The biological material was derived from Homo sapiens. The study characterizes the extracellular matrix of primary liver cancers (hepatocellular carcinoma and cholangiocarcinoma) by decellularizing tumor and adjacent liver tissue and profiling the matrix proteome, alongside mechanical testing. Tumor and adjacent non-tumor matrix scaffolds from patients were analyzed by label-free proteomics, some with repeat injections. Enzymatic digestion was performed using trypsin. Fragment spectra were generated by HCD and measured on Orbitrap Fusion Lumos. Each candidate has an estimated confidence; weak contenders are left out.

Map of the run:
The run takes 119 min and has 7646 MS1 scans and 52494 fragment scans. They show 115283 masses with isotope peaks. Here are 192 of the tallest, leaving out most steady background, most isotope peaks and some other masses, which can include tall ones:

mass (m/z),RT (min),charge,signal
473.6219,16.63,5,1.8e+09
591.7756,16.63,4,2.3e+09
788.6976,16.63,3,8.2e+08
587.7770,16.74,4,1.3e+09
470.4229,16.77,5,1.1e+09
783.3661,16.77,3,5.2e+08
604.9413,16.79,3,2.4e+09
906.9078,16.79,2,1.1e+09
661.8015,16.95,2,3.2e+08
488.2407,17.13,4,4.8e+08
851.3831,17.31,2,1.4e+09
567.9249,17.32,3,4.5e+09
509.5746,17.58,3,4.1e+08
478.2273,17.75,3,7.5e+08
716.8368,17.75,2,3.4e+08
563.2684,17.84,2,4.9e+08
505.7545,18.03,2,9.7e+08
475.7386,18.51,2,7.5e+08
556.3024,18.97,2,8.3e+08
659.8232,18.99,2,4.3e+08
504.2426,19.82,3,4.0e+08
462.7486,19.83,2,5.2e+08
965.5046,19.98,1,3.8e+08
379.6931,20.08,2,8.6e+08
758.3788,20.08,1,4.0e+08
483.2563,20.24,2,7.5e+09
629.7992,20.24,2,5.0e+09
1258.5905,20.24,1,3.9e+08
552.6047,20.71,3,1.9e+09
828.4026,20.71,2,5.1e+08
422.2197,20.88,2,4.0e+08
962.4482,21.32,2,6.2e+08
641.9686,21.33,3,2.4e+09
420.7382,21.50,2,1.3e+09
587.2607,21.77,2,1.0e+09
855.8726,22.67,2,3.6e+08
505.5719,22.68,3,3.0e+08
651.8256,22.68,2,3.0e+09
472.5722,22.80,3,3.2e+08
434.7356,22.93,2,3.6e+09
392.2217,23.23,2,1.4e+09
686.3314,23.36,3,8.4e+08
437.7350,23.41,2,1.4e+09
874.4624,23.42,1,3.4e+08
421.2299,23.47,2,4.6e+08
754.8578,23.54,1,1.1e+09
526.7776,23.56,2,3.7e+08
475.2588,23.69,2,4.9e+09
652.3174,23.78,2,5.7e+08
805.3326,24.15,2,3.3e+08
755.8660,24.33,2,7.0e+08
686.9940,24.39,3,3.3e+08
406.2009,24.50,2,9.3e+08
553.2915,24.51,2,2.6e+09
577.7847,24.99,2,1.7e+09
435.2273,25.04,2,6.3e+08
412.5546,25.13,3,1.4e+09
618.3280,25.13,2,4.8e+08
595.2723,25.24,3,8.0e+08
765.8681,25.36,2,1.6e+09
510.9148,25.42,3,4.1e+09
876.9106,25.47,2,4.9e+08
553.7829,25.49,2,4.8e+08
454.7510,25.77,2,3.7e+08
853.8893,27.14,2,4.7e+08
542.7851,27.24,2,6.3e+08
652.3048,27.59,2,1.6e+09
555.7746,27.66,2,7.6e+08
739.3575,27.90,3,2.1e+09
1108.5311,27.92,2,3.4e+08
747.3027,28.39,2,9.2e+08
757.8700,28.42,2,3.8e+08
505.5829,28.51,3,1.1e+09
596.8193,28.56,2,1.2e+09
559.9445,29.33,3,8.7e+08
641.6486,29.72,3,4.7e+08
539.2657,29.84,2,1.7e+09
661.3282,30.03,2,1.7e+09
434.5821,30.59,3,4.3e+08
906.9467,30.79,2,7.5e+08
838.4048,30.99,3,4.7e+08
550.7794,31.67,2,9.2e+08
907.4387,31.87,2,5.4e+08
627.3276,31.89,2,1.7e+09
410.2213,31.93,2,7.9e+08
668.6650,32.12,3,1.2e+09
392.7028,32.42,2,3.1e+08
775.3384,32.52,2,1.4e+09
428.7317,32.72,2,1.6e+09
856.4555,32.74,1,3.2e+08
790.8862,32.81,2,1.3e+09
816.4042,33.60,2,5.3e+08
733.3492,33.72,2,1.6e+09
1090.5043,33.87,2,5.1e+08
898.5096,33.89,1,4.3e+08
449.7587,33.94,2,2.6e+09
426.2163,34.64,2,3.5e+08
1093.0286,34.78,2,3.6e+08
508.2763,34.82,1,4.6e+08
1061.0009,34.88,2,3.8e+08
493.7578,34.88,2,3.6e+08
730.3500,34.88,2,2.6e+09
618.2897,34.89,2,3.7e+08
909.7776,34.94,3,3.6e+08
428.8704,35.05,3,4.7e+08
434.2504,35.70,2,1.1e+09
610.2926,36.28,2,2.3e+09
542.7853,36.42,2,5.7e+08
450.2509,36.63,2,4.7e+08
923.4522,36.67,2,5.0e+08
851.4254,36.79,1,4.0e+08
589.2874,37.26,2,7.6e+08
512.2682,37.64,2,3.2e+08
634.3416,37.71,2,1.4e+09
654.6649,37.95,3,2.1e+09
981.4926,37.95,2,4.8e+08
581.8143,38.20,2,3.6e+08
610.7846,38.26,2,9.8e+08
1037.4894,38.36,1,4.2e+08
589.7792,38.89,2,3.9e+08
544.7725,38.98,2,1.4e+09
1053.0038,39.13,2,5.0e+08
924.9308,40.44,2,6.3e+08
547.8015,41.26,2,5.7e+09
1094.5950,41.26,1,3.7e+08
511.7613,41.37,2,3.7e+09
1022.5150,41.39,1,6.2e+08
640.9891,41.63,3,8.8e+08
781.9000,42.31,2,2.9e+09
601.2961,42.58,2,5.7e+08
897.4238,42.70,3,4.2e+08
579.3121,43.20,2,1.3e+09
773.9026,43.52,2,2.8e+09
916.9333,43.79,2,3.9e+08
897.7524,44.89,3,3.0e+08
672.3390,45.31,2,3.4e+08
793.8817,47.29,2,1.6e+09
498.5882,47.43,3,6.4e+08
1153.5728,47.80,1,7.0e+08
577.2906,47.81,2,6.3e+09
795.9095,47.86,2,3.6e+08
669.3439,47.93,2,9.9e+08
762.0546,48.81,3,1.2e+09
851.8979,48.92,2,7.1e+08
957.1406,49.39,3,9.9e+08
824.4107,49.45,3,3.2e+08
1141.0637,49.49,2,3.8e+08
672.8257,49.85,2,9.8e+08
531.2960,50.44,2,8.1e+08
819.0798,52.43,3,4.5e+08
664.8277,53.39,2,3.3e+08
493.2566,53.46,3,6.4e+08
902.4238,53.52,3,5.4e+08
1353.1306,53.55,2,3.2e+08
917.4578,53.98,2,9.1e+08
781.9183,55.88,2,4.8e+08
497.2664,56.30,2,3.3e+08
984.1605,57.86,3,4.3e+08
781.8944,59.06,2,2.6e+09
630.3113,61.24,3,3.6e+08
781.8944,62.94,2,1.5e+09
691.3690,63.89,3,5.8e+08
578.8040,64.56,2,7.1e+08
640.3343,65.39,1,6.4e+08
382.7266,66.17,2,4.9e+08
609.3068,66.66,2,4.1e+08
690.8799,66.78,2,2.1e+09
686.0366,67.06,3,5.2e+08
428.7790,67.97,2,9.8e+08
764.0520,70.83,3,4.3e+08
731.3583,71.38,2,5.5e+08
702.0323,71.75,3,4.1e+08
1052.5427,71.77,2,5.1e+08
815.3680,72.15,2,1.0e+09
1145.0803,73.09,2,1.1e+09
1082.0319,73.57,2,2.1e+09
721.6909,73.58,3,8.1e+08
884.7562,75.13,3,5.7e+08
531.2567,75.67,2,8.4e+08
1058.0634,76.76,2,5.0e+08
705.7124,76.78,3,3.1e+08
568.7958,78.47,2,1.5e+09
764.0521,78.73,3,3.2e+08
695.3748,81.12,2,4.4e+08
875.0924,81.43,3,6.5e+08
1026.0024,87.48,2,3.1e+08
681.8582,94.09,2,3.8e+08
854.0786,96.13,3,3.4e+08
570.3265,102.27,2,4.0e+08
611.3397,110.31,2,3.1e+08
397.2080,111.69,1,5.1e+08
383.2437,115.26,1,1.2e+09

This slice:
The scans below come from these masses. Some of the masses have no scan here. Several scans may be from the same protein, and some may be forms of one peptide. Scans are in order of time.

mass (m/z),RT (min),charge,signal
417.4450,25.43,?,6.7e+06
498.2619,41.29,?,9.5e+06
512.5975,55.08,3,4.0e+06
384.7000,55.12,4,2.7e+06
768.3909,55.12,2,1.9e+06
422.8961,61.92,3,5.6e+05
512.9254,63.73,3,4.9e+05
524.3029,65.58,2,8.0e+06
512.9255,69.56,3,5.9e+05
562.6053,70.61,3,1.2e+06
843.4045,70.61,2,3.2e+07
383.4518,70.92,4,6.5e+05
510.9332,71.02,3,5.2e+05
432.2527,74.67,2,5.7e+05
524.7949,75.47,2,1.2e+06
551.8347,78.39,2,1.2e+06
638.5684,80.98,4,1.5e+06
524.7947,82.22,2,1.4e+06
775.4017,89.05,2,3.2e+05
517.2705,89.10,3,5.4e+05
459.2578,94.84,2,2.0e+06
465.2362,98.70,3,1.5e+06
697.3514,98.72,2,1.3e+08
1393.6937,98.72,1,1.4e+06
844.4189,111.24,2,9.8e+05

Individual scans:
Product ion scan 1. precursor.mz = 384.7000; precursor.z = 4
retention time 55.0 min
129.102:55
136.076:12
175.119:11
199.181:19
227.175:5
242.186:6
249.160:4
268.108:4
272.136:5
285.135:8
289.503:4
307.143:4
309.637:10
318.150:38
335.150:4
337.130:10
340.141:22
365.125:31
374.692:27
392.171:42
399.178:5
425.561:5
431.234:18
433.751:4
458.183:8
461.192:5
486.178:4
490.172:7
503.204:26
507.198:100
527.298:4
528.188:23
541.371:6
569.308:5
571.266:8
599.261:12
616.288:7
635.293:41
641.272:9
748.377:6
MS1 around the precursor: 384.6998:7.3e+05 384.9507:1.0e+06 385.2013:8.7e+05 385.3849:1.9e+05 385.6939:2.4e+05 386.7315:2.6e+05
Rank 1: NFHYLLIKDGC[Carbamidomethyl]R
Posterior probability: 99%
From: C-C motif chemokine 19 (CCL19, Q99731)
What each peak is: 175.119 (y1+), 335.150 (y2+), 392.171 (y3+), 507.198 (y4+), 635.293 (y5+), 318.150 (y5++), 748.377 (y6+), 374.692 (y6++), 431.234 (y7++), 569.308 (y9++), 425.561 (y10+++), 399.178 (b3+), 490.172 (y4-NH3+), 309.637 (y5-NH3++), 199.181 (LL-CO internal), 227.175 (LL internal), 242.186 (IK internal), 285.135 (FH internal), 527.298 (HYLL internal), 136.076 (imm(Y))

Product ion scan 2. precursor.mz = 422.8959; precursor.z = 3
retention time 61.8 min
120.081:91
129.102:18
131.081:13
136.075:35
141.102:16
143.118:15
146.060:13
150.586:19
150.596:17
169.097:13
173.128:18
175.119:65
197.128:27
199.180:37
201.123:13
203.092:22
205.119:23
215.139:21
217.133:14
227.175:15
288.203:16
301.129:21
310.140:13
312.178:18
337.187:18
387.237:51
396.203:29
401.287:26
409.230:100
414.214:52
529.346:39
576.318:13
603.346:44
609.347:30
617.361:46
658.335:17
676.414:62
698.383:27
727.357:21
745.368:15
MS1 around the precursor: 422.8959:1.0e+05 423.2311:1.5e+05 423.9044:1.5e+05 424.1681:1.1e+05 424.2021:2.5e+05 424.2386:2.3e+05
Rank 1: HYLPFSLPHR
Posterior probability: 99%
From: Clusterin (CLU, P10909)
What each peak is: 175.119 (y1+), 312.178 (y2+), 409.230 (y3+), 205.119 (y3++), 609.347 (y5+), 301.129 (b2+), 414.214 (b3+), 658.335 (b5+), 745.368 (b6+), 396.203 (b3-H2O+), 727.357 (b6-H2O+), 173.128 (SL-CO internal), 201.123 (SL internal), 120.081 (imm(F)), 136.075 (imm(Y))

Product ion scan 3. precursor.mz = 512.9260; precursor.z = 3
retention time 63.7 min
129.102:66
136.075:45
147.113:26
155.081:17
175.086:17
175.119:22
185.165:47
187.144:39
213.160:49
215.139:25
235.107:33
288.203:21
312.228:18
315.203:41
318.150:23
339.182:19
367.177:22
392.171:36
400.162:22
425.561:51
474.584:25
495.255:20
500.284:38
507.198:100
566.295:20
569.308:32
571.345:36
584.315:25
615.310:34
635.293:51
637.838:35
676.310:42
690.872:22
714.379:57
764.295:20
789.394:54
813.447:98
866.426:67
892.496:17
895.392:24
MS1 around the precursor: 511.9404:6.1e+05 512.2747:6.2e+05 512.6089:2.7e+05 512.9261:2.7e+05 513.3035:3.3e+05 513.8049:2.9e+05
Relative to scan 1, this peptide measures about 0.99 Da heavier. Shared peaks include that scan's y1+, y3+, y4+, y5+, y5++, y9++ and y10+++. Shifted by that mass: scan 1's b3+ to 400.162.
Rank 1: N[Deamidated]FHYLLIKDGC[Carbamidomethyl]R
Posterior probability: 98%
From: C-C motif chemokine 19 (CCL19, Q99731)
What each peak is: 175.119 (y1+), 392.171 (y3+), 507.198 (y4+), 635.293 (y5+), 318.150 (y5++), 569.308 (y9++), 637.838 (y10++), 425.561 (y10+++), 474.584 (y11+++), 400.162 (b3+), 676.310 (b5+), 789.394 (b6+), 235.107 (a2+), 136.075 (imm(Y))

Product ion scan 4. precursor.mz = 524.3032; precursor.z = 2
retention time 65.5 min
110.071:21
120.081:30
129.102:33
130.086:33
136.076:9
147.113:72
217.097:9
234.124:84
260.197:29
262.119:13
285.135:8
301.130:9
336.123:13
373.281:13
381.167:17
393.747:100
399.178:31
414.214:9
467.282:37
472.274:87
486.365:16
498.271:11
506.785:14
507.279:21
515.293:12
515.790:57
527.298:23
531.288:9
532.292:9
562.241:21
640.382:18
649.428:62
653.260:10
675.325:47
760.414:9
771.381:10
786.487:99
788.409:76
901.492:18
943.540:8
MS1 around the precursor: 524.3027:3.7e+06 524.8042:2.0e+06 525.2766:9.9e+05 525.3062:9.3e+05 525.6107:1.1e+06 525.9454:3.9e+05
Relative to scan 1, the neutral mass is about 488.18 Da lighter. The peaks in common include that scan's b3+. Shifted by that mass: scan 1's y5+ to 147.113 (y1+ here), y6+ to 260.197 (y2+ here).
Rank 1: NFHYLLIK
Posterior probability: 99%
From: C-C motif chemokine 19 (CCL19, Q99731)
What each peak is: 147.113 (y1+), 260.197 (y2+), 373.281 (y3+), 486.365 (y4+), 649.428 (y5+), 786.487 (y6+), 393.747 (y6++), 467.282 (y7++), 262.119 (b2+), 399.178 (b3+), 562.241 (b4+), 675.325 (b5+), 788.409 (b6+), 901.492 (b7+), 129.102 (y1-H2O+), 130.086 (y1-NH3+), 381.167 (b3-H2O+), 771.381 (b6-NH3+), 234.124 (a2+), 760.414 (a6+), 515.293 (p-H2O++), 515.790 (p-NH3++), 285.135 (FH internal), 301.130 (HY internal), 414.214 (HYL internal), 527.298 (HYLL internal), 110.071 (imm(H)), 120.081 (imm(F)), 136.076 (imm(Y))

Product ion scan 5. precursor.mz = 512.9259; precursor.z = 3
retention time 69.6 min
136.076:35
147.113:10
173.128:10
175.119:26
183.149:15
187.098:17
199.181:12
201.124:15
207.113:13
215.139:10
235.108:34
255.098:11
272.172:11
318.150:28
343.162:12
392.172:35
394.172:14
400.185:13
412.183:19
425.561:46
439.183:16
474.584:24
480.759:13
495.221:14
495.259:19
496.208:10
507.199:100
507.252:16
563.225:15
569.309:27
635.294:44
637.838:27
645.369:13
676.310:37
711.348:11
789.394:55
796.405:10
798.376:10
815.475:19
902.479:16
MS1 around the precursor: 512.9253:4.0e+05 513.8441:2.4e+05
The same precursor as scan 3, but 6 min later. Shared peaks include scan 3's y3+, y4+, y5+, y5++, y9++, y10++, y10+++ and y11+++.
Rank 1: N[Deamidated]FHYLLIKDGC[Carbamidomethyl]R
Posterior probability: 98%
From: C-C motif chemokine 19 (CCL19, Q99731)
What each peak is: 175.119 (y1+), 392.172 (y3+), 507.199 (y4+), 635.294 (y5+), 318.150 (y5++), 569.309 (y9++), 637.838 (y10++), 425.561 (y10+++), 474.584 (y11+++), 563.225 (b4+), 676.310 (b5+), 789.394 (b6+), 902.479 (b7+), 235.108 (a2+), 507.252 (p-NH3+++), 136.076 (imm(Y))

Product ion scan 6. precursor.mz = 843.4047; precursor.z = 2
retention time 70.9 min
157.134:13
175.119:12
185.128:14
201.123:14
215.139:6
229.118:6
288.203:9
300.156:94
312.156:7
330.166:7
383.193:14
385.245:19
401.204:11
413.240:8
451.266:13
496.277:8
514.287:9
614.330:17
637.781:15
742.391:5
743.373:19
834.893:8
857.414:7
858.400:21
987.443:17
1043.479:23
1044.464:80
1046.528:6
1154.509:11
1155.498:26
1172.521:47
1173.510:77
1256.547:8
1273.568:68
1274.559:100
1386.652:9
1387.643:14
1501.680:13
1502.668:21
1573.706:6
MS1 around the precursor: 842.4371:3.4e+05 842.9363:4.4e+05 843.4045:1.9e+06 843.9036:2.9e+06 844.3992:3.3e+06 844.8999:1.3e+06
Rank 1: LAN[Deamidated]LTQGEDQ[Deamidated]YYLR
Posterior probability: 99%
From: Clusterin (CLU, P10909)
What each peak is: 175.119 (y1+), 288.203 (y2+), 451.266 (y3+), 614.330 (y4+), 743.373 (y5+), 858.400 (y6+), 987.443 (y7+), 1044.464 (y8+), 1172.521 (y9+), 1273.568 (y10+), 1386.652 (y11+), 1501.680 (y12+), 185.128 (b2+), 300.156 (b3+), 413.240 (b4+), 514.287 (b5+), 1154.509 (y9-H2O+), 1155.498 (y9-NH3+), 1256.547 (y10-NH3+), 496.277 (b5-H2O+), 157.134 (a2+), 385.245 (a4+), 834.893 (p-NH3++), 201.123 (N[Deamidated]L-CO internal), 215.139 (LT internal), 229.118 (N[Deamidated]L internal), 312.156 (N[Deamidated]LT-H2O internal), 330.166 (N[Deamidated]LT internal), 401.204 (AN[Deamidated]LT internal), 1387.643 (y11+ M+1)

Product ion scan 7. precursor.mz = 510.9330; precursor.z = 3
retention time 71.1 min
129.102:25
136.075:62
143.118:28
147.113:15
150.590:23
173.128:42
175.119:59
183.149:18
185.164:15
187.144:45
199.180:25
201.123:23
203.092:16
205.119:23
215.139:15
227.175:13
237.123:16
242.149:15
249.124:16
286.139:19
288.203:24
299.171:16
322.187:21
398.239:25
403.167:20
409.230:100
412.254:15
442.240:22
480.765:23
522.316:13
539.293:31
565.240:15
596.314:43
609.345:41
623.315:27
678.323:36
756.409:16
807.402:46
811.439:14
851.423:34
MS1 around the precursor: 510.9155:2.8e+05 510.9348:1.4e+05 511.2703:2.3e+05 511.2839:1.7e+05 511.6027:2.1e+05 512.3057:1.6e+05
Compared with scan 2, the neutral mass is about 264.11 Da heavier. Shared peaks include scan 2's y1+, y3+, y3++ and y5+. Moved by the same mass: scan 2's b2+ to 565.240 (b4+ here), b3+ to 678.323 (b5+ here).
Rank 1: TYHYLPFSLPHR
Posterior probability: 99%
From: Clusterin (CLU, P10909)
What each peak is: 175.119 (y1+), 409.230 (y3+), 205.119 (y3++), 522.316 (y4+), 609.345 (y5+), 756.409 (y6+), 565.240 (b4+), 678.323 (b5+), 237.123 (a2+), 136.075 (imm(Y))

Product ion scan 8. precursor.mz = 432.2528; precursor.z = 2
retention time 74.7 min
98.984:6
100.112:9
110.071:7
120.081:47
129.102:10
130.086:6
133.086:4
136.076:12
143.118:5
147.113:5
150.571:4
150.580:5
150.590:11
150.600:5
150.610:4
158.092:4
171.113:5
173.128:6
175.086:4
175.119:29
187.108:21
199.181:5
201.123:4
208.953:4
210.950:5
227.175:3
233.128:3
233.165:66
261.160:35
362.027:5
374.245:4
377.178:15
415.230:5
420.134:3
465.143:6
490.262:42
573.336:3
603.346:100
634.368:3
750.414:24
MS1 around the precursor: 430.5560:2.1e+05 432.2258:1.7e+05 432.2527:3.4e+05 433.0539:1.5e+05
Rank 1: LFLLSDR
Posterior probability: 99%
From: L-xylulose reductase (DCXR, Q7Z4W1)
What each peak is: 175.119 (y1+), 377.178 (y3+), 490.262 (y4+), 603.346 (y5+), 750.414 (y6+), 261.160 (b2+), 374.245 (b3+), 158.092 (y1-NH3+), 233.165 (a2+), 173.128 (LS-CO internal), 199.181 (LL-CO internal), 201.123 (LS internal), 227.175 (LL internal), 120.081 (imm(F))

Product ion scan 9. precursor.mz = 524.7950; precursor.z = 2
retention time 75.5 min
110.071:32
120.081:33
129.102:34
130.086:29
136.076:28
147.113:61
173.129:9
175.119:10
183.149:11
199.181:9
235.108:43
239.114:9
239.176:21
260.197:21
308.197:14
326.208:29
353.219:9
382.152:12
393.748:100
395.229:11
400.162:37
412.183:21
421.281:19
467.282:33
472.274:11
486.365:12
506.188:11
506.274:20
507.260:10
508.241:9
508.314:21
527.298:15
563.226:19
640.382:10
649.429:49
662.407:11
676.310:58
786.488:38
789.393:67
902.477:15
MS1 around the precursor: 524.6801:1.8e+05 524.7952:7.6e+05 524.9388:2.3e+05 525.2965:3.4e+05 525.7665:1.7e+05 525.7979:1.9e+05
Against scan 4, the neutral mass is about 0.98 Da heavier. Shared peaks include that scan's y1+, y2+, y4+, y5+, y6+, y6++ and y7++. Shifted by that mass: scan 4's b3+ to 400.162, b4+ to 563.226, b5+ to 676.310, b6+ to 789.393, b7+ to 902.477.
Rank 1: N[Deamidated]FHYLLIK
Posterior probability: 99%
From: C-C motif chemokine 19 (CCL19, Q99731)
What each peak is: 147.113 (y1+), 260.197 (y2+), 486.365 (y4+), 649.429 (y5+), 786.488 (y6+), 393.748 (y6++), 467.282 (y7++), 400.162 (b3+), 563.226 (b4+), 676.310 (b5+), 789.393 (b6+), 902.477 (b7+), 129.102 (y1-H2O+), 130.086 (y1-NH3+), 382.152 (b3-H2O+), 235.108 (a2+), 527.298 (HYLL internal), 110.071 (imm(H)), 120.081 (imm(F)), 136.076 (imm(Y))

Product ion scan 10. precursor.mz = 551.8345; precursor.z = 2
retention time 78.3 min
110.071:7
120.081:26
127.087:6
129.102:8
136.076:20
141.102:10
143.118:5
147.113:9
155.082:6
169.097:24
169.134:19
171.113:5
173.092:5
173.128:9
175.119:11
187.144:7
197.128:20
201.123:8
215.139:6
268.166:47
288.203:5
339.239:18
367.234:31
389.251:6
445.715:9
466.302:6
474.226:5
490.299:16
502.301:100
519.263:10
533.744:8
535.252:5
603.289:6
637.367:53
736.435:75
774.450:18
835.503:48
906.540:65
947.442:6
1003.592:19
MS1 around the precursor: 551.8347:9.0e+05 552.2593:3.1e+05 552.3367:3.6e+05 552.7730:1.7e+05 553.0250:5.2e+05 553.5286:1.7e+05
Rank 1: VPAVVFTTLR
Posterior probability: 99%
From: C-C motif chemokine 19 (CCL19, Q99731)
What each peak is: 175.119 (y1+), 288.203 (y2+), 389.251 (y3+), 490.299 (y4+), 637.367 (y5+), 736.435 (y6+), 835.503 (y7+), 906.540 (y8+), 1003.592 (y9+), 502.301 (y9++), 197.128 (b2+), 268.166 (b3+), 367.234 (b4+), 466.302 (b5+), 169.134 (a2+), 339.239 (a4+), 141.102 (PA-CO internal), 143.118 (AV-CO internal), 169.097 (PA internal), 171.113 (AV internal), 187.144 (TL-CO internal), 215.139 (TL internal), 120.081 (imm(F))

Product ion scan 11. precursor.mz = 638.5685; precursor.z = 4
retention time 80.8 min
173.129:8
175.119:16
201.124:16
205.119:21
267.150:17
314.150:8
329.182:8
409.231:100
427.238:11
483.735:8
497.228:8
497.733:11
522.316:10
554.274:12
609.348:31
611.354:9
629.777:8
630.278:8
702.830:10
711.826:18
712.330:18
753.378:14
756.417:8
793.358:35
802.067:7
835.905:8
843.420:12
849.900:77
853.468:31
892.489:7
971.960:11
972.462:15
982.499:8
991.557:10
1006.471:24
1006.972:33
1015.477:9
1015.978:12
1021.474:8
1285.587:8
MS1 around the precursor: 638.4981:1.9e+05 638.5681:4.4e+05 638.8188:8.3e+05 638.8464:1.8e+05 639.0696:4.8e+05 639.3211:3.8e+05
Against scan 7, the neutral mass is about 1020.47 Da heavier. The peaks in common include scan 7's y1+, y3+, y3++, y4+, y5+ and y6+.
Rank 1: FFTREPQDTYHYLPFSLPHR
Posterior probability: 99%
From: Clusterin (CLU, P10909)
What each peak is: 175.119 (y1+), 409.231 (y3+), 205.119 (y3++), 522.316 (y4+), 609.348 (y5+), 756.417 (y6+), 853.468 (y7+), 427.238 (y7++), 802.067 (y19+++), 1021.474 (b8+), 1285.587 (b10+), 711.826 (b11++), 793.358 (b12++), 849.900 (b13++), 971.960 (b15++), 1015.477 (b16++), 1006.471 (b16-H2O++), 1006.972 (b16-NH3++), 267.150 (a2+), 173.129 (SL-CO internal), 201.124 (SL internal), 712.330 (b11++ M+1), 972.462 (b15++ M+1), 1015.978 (b16++ M+1)

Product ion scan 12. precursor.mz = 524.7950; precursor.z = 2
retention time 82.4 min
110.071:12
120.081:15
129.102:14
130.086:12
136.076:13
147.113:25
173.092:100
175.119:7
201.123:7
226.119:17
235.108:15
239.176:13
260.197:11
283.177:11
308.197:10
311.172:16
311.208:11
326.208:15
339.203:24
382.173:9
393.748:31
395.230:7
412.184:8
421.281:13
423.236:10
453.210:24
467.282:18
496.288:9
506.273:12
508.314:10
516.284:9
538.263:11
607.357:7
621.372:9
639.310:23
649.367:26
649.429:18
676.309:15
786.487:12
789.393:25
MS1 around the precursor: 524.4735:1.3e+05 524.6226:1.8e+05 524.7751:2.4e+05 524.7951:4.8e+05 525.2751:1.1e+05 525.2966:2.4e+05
The same precursor as scan 9, but 7 min later. The peaks in common include scan 9's b5+, b6+, y1+, y2+, y5+, y6+, y6++ and y7++.
Rank 1: N[Deamidated]FHYLLIK
Posterior probability: 99%
From: C-C motif chemokine 19 (CCL19, Q99731)
What each peak is: 147.113 (y1+), 260.197 (y2+), 649.429 (y5+), 786.487 (y6+), 393.748 (y6++), 467.282 (y7++), 676.309 (b5+), 789.393 (b6+), 129.102 (y1-H2O+), 130.086 (y1-NH3+), 235.108 (a2+), 516.284 (p-NH3++), 110.071 (imm(H)), 120.081 (imm(F)), 136.076 (imm(Y))

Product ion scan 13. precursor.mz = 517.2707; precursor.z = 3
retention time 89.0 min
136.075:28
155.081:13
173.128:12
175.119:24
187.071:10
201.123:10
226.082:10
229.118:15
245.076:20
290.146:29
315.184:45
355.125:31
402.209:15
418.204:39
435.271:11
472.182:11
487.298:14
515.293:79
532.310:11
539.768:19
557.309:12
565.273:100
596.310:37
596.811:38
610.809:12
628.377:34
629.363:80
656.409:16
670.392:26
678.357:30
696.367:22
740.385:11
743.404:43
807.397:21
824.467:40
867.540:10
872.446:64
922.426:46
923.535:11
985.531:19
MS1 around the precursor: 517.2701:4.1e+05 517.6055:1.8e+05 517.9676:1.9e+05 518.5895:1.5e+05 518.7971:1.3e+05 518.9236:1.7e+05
Rank 1: RASSIIDELFQDR
Posterior probability: 99%
From: Clusterin (CLU, P10909)
What each peak is: 175.119 (y1+), 290.146 (y2+), 418.204 (y3+), 565.273 (y4+), 678.357 (y5+), 807.397 (y6+), 922.426 (y7+), 402.209 (b4+), 515.293 (b5+), 628.377 (b6+), 743.404 (b7+), 872.446 (b8+), 985.531 (b9+), 487.298 (a5+), 173.128 (SI-CO internal), 201.123 (SI internal), 229.118 (ID internal), 245.076 (DE internal)

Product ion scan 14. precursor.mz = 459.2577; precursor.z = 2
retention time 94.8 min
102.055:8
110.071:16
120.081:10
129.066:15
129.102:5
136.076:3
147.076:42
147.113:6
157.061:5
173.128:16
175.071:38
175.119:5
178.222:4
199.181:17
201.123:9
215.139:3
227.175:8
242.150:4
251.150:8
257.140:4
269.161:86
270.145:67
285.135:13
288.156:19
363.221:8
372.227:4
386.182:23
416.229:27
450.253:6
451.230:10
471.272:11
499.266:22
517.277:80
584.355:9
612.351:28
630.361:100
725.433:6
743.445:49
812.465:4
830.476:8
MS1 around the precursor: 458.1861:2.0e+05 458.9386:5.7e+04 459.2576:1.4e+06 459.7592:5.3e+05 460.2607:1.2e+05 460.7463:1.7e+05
Rank 1: unidentified

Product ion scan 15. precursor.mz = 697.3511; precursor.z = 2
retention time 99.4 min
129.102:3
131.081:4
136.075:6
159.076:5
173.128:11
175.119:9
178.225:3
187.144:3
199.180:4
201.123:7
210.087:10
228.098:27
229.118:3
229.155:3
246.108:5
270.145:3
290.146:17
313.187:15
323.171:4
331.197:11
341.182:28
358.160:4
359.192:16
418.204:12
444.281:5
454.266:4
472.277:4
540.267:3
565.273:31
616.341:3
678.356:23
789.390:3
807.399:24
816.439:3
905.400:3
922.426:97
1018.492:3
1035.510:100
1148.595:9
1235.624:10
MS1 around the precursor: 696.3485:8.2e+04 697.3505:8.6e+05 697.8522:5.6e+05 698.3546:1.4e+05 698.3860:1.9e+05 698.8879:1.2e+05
Against scan 13, this peptide measures about 156.10 Da lighter. Recurring here: that scan's y1+, y2+, y3+, y4+, y5+, y6+ and y7+. Moved by the same mass: that scan's b4+ to 246.108 (b3+ here), b5+ to 359.192 (b4+ here), b6+ to 472.277 (b5+ here).
Rank 1: ASSIIDELFQDR
Posterior probability: 99%
From: Clusterin (CLU, P10909)
What each peak is: 175.119 (y1+), 290.146 (y2+), 418.204 (y3+), 565.273 (y4+), 678.356 (y5+), 807.399 (y6+), 922.426 (y7+), 1035.510 (y8+), 1148.595 (y9+), 1235.624 (y10+), 159.076 (b2+), 246.108 (b3+), 359.192 (b4+), 472.277 (b5+), 789.390 (y6-H2O+), 905.400 (y7-NH3+), 1018.492 (y8-NH3+), 228.098 (b3-H2O+), 341.182 (b4-H2O+), 454.266 (b5-H2O+), 131.081 (a2+), 331.197 (a4+), 444.281 (a5+), 173.128 (SI-CO internal), 201.123 (SI internal), 229.118 (ID internal), 358.160 (IDE internal)

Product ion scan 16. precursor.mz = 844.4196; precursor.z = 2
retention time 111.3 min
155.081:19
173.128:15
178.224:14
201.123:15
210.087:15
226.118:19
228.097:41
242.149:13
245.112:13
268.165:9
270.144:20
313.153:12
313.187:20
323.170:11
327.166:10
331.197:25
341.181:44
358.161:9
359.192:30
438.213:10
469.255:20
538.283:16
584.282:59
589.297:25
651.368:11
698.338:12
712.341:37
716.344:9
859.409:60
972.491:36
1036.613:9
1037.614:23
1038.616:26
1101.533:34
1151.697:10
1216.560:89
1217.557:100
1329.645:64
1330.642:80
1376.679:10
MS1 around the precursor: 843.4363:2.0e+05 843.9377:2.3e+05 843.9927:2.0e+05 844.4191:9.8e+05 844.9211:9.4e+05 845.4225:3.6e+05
Relative to scan 15, this peptide measures about 294.14 Da heavier. Shared peaks include scan 15's b4+. Shifted by that mass: that scan's y1+ to 469.255 (y3+ here), y2+ to 584.282 (y4+ here), y3+ to 712.341 (y5+ here), y4+ to 859.409 (y6+ here), y5+ to 972.491 (y7+ here).
Rank 1: ASSIIDELFQDRFF
Posterior probability: 99%
From: Clusterin (CLU, P10909)
What each peak is: 313.153 (y2+), 469.255 (y3+), 584.282 (y4+), 712.341 (y5+), 859.409 (y6+), 972.491 (y7+), 1101.533 (y8+), 1216.560 (y9+), 1329.645 (y10+), 359.192 (b4+), 716.344 (b7+), 228.097 (b3-H2O+), 341.181 (b4-H2O+), 698.338 (b7-H2O+), 331.197 (a4+), 173.128 (SI-CO internal), 201.123 (SI internal), 358.161 (IDE internal), 1217.557 (y9+ M+1), 1330.642 (y10+ M+1)

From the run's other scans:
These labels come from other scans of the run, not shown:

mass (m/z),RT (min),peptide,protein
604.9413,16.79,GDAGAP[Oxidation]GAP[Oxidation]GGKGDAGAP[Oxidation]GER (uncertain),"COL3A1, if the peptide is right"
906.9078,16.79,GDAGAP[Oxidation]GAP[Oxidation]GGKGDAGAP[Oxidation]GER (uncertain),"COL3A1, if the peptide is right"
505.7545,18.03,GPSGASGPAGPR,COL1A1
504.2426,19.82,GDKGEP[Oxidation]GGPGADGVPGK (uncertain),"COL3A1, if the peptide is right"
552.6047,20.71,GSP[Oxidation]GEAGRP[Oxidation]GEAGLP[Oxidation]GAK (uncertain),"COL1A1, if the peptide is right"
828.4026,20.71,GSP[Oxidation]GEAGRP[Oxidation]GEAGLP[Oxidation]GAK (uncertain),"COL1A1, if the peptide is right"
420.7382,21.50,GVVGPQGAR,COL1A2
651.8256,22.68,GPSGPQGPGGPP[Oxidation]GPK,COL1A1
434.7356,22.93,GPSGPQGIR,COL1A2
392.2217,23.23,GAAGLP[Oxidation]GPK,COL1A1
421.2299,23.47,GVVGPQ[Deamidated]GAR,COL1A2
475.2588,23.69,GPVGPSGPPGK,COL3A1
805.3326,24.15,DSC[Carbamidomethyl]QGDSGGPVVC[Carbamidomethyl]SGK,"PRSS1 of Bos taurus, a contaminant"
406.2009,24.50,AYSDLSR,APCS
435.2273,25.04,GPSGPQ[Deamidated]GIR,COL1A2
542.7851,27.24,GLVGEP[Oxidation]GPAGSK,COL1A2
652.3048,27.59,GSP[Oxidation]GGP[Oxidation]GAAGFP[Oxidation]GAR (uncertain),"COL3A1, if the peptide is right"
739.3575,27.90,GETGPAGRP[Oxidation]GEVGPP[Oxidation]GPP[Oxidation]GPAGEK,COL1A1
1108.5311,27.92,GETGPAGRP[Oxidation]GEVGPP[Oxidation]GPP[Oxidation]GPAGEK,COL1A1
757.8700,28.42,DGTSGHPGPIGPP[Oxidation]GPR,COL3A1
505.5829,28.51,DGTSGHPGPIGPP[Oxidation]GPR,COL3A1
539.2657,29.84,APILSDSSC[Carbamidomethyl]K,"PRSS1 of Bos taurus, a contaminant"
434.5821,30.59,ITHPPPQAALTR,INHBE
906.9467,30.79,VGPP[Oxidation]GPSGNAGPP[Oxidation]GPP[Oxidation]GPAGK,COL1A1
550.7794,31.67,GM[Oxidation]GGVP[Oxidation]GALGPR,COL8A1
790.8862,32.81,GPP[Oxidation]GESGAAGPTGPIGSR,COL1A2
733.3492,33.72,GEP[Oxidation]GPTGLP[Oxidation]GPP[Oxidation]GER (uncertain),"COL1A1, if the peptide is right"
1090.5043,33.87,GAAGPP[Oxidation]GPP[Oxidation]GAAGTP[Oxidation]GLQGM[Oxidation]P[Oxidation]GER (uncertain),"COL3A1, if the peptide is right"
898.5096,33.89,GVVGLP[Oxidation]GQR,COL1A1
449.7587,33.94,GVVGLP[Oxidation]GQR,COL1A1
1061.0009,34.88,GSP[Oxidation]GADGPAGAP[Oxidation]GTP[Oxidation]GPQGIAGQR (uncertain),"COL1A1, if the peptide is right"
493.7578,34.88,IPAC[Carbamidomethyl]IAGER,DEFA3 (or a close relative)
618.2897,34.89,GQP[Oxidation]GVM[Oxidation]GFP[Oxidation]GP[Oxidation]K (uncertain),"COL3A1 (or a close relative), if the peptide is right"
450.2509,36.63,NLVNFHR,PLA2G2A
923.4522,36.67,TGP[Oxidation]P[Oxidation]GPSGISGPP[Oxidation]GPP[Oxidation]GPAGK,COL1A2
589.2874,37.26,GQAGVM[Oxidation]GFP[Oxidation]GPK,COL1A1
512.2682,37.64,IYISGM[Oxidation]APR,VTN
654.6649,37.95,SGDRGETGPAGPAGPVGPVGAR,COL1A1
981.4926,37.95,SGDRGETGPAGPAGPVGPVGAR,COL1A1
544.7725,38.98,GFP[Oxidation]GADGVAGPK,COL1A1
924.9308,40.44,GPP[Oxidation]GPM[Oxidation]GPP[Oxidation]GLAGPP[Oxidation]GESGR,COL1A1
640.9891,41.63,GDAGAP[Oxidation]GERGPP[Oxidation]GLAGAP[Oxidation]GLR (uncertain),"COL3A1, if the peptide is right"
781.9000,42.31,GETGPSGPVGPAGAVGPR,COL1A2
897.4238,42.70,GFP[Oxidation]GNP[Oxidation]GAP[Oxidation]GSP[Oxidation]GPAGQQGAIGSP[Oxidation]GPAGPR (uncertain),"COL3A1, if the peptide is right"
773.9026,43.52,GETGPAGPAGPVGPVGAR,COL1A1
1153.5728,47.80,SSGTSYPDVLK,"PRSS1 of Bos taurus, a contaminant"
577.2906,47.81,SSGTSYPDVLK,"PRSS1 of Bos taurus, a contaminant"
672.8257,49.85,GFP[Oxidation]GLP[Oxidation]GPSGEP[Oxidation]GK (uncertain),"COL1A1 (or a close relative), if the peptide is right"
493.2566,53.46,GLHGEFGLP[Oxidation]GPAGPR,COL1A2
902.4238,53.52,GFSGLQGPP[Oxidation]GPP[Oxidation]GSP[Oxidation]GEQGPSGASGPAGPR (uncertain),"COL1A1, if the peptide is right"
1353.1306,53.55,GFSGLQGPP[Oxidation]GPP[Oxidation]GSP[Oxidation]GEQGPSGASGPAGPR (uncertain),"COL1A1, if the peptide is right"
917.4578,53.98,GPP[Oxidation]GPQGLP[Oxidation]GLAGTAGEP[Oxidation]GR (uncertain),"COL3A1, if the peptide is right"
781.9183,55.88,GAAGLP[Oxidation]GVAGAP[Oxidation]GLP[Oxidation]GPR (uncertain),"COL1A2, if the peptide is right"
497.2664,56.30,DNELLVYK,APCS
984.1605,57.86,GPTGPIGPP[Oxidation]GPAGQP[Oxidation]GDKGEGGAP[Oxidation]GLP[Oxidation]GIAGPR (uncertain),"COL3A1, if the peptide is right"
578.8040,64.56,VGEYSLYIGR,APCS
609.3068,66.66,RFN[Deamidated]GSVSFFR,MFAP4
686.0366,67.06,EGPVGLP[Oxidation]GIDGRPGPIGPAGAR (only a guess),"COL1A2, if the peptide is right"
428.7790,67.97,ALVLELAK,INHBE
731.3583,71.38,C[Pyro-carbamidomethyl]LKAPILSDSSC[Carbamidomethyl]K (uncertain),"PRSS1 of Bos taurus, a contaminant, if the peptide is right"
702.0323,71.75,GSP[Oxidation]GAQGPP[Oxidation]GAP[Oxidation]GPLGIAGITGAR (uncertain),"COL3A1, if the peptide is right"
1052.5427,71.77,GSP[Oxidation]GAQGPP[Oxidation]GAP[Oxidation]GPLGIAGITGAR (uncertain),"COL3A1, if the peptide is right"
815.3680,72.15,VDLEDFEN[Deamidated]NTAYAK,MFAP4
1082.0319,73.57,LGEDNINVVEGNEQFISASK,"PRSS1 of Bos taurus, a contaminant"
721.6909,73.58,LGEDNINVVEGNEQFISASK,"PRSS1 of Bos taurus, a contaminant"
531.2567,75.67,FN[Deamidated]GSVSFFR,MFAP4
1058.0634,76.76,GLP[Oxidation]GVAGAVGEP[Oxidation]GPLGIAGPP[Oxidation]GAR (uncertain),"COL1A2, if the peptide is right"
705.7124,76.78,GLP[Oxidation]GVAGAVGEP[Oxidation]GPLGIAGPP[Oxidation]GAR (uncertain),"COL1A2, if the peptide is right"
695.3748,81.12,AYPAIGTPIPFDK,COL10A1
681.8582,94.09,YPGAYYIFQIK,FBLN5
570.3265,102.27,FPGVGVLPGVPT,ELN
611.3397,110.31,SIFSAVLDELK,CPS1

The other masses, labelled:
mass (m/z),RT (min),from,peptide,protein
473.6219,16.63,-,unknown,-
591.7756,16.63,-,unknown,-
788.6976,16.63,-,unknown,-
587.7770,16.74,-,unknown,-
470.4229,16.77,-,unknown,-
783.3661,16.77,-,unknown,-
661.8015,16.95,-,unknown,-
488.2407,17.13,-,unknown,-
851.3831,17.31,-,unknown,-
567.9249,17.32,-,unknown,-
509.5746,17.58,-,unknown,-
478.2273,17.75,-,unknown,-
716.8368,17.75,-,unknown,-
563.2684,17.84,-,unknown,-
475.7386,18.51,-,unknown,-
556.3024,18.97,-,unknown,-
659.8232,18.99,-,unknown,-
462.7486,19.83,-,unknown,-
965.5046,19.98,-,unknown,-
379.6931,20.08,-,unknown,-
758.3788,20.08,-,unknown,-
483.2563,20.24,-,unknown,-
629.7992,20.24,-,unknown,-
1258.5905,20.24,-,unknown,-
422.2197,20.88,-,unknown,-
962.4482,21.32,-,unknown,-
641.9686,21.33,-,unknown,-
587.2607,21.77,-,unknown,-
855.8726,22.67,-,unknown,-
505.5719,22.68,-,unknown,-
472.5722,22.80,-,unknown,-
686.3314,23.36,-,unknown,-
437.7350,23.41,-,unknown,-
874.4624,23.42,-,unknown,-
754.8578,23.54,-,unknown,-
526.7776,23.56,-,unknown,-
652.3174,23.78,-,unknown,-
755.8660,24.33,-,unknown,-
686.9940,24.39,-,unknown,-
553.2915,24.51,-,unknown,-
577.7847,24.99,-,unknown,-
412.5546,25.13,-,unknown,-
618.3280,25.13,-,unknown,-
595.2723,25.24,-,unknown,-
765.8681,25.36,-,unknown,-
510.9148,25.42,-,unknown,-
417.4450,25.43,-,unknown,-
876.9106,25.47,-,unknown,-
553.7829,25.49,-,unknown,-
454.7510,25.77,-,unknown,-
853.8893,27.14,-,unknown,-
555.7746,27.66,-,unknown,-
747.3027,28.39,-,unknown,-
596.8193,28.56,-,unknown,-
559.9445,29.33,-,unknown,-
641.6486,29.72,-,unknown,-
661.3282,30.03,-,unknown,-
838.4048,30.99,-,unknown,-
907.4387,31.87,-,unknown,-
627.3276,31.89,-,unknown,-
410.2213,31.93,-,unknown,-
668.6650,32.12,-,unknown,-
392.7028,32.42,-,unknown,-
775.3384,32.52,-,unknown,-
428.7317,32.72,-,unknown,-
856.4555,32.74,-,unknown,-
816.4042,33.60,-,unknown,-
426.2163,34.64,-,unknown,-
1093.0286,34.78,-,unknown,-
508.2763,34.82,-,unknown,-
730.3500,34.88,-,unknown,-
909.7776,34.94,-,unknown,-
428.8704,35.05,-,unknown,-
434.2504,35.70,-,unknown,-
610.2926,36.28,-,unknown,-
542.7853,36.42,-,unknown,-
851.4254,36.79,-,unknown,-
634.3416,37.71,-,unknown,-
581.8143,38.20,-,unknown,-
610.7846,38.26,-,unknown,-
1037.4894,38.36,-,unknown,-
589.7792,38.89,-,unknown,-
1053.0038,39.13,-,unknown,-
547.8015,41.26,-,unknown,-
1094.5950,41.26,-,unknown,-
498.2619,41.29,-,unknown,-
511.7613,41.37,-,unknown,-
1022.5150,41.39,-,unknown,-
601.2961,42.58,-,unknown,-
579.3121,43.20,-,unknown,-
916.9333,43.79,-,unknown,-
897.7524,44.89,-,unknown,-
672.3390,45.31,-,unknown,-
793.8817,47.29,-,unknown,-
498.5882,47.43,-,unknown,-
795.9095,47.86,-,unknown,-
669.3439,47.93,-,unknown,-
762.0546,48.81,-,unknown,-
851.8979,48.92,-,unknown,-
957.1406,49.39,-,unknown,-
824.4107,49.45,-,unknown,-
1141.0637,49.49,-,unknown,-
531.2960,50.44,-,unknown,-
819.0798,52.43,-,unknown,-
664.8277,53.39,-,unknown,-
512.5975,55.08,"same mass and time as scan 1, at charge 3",NFHYLLIKDGC[Carbamidomethyl]R,CCL19
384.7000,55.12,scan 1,NFHYLLIKDGC[Carbamidomethyl]R,CCL19
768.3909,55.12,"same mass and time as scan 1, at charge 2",NFHYLLIKDGC[Carbamidomethyl]R,CCL19
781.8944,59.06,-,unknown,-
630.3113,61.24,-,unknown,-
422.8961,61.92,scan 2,HYLPFSLPHR,CLU
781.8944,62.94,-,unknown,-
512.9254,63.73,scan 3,N[Deamidated]FHYLLIKDGC[Carbamidomethyl]R,CCL19
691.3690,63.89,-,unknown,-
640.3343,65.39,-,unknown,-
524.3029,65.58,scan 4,NFHYLLIK,CCL19
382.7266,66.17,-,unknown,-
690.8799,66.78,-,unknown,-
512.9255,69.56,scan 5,N[Deamidated]FHYLLIKDGC[Carbamidomethyl]R,CCL19
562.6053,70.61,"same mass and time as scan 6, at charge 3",LAN[Deamidated]LTQGEDQ[Deamidated]YYLR,CLU
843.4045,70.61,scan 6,LAN[Deamidated]LTQGEDQ[Deamidated]YYLR,CLU
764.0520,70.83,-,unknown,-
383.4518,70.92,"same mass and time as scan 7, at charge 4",TYHYLPFSLPHR,CLU
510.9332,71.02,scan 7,TYHYLPFSLPHR,CLU
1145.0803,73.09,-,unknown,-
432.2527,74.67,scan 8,LFLLSDR,DCXR
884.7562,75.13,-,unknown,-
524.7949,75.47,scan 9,N[Deamidated]FHYLLIK,CCL19
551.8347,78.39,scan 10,VPAVVFTTLR,CCL19
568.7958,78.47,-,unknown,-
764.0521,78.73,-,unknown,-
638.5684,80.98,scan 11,FFTREPQDTYHYLPFSLPHR,CLU
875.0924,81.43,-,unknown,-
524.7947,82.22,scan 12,N[Deamidated]FHYLLIK,CCL19
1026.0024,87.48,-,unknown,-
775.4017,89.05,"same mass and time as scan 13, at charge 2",RASSIIDELFQDR,CLU
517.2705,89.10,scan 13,RASSIIDELFQDR,CLU
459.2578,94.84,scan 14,unknown,-
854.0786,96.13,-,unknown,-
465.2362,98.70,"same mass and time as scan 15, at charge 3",ASSIIDELFQDR,CLU
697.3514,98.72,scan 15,ASSIIDELFQDR,CLU
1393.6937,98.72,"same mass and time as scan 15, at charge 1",ASSIIDELFQDR,CLU
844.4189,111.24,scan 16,ASSIIDELFQDRFF,CLU
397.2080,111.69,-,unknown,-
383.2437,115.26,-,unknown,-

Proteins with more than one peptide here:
- Scans 1, 3, 4, 5, 9, 10 and 12: 3 peptides of C-C motif chemokine 19 (CCL19, Q99731). These scans cover residues 45-66 of its 98 residues.
- Scans 2, 6, 7, 11, 13, 15 and 16: 7 peptides of Clusterin (CLU, P10909). These scans cover residues 182-214 and 372-385 of its 449 residues.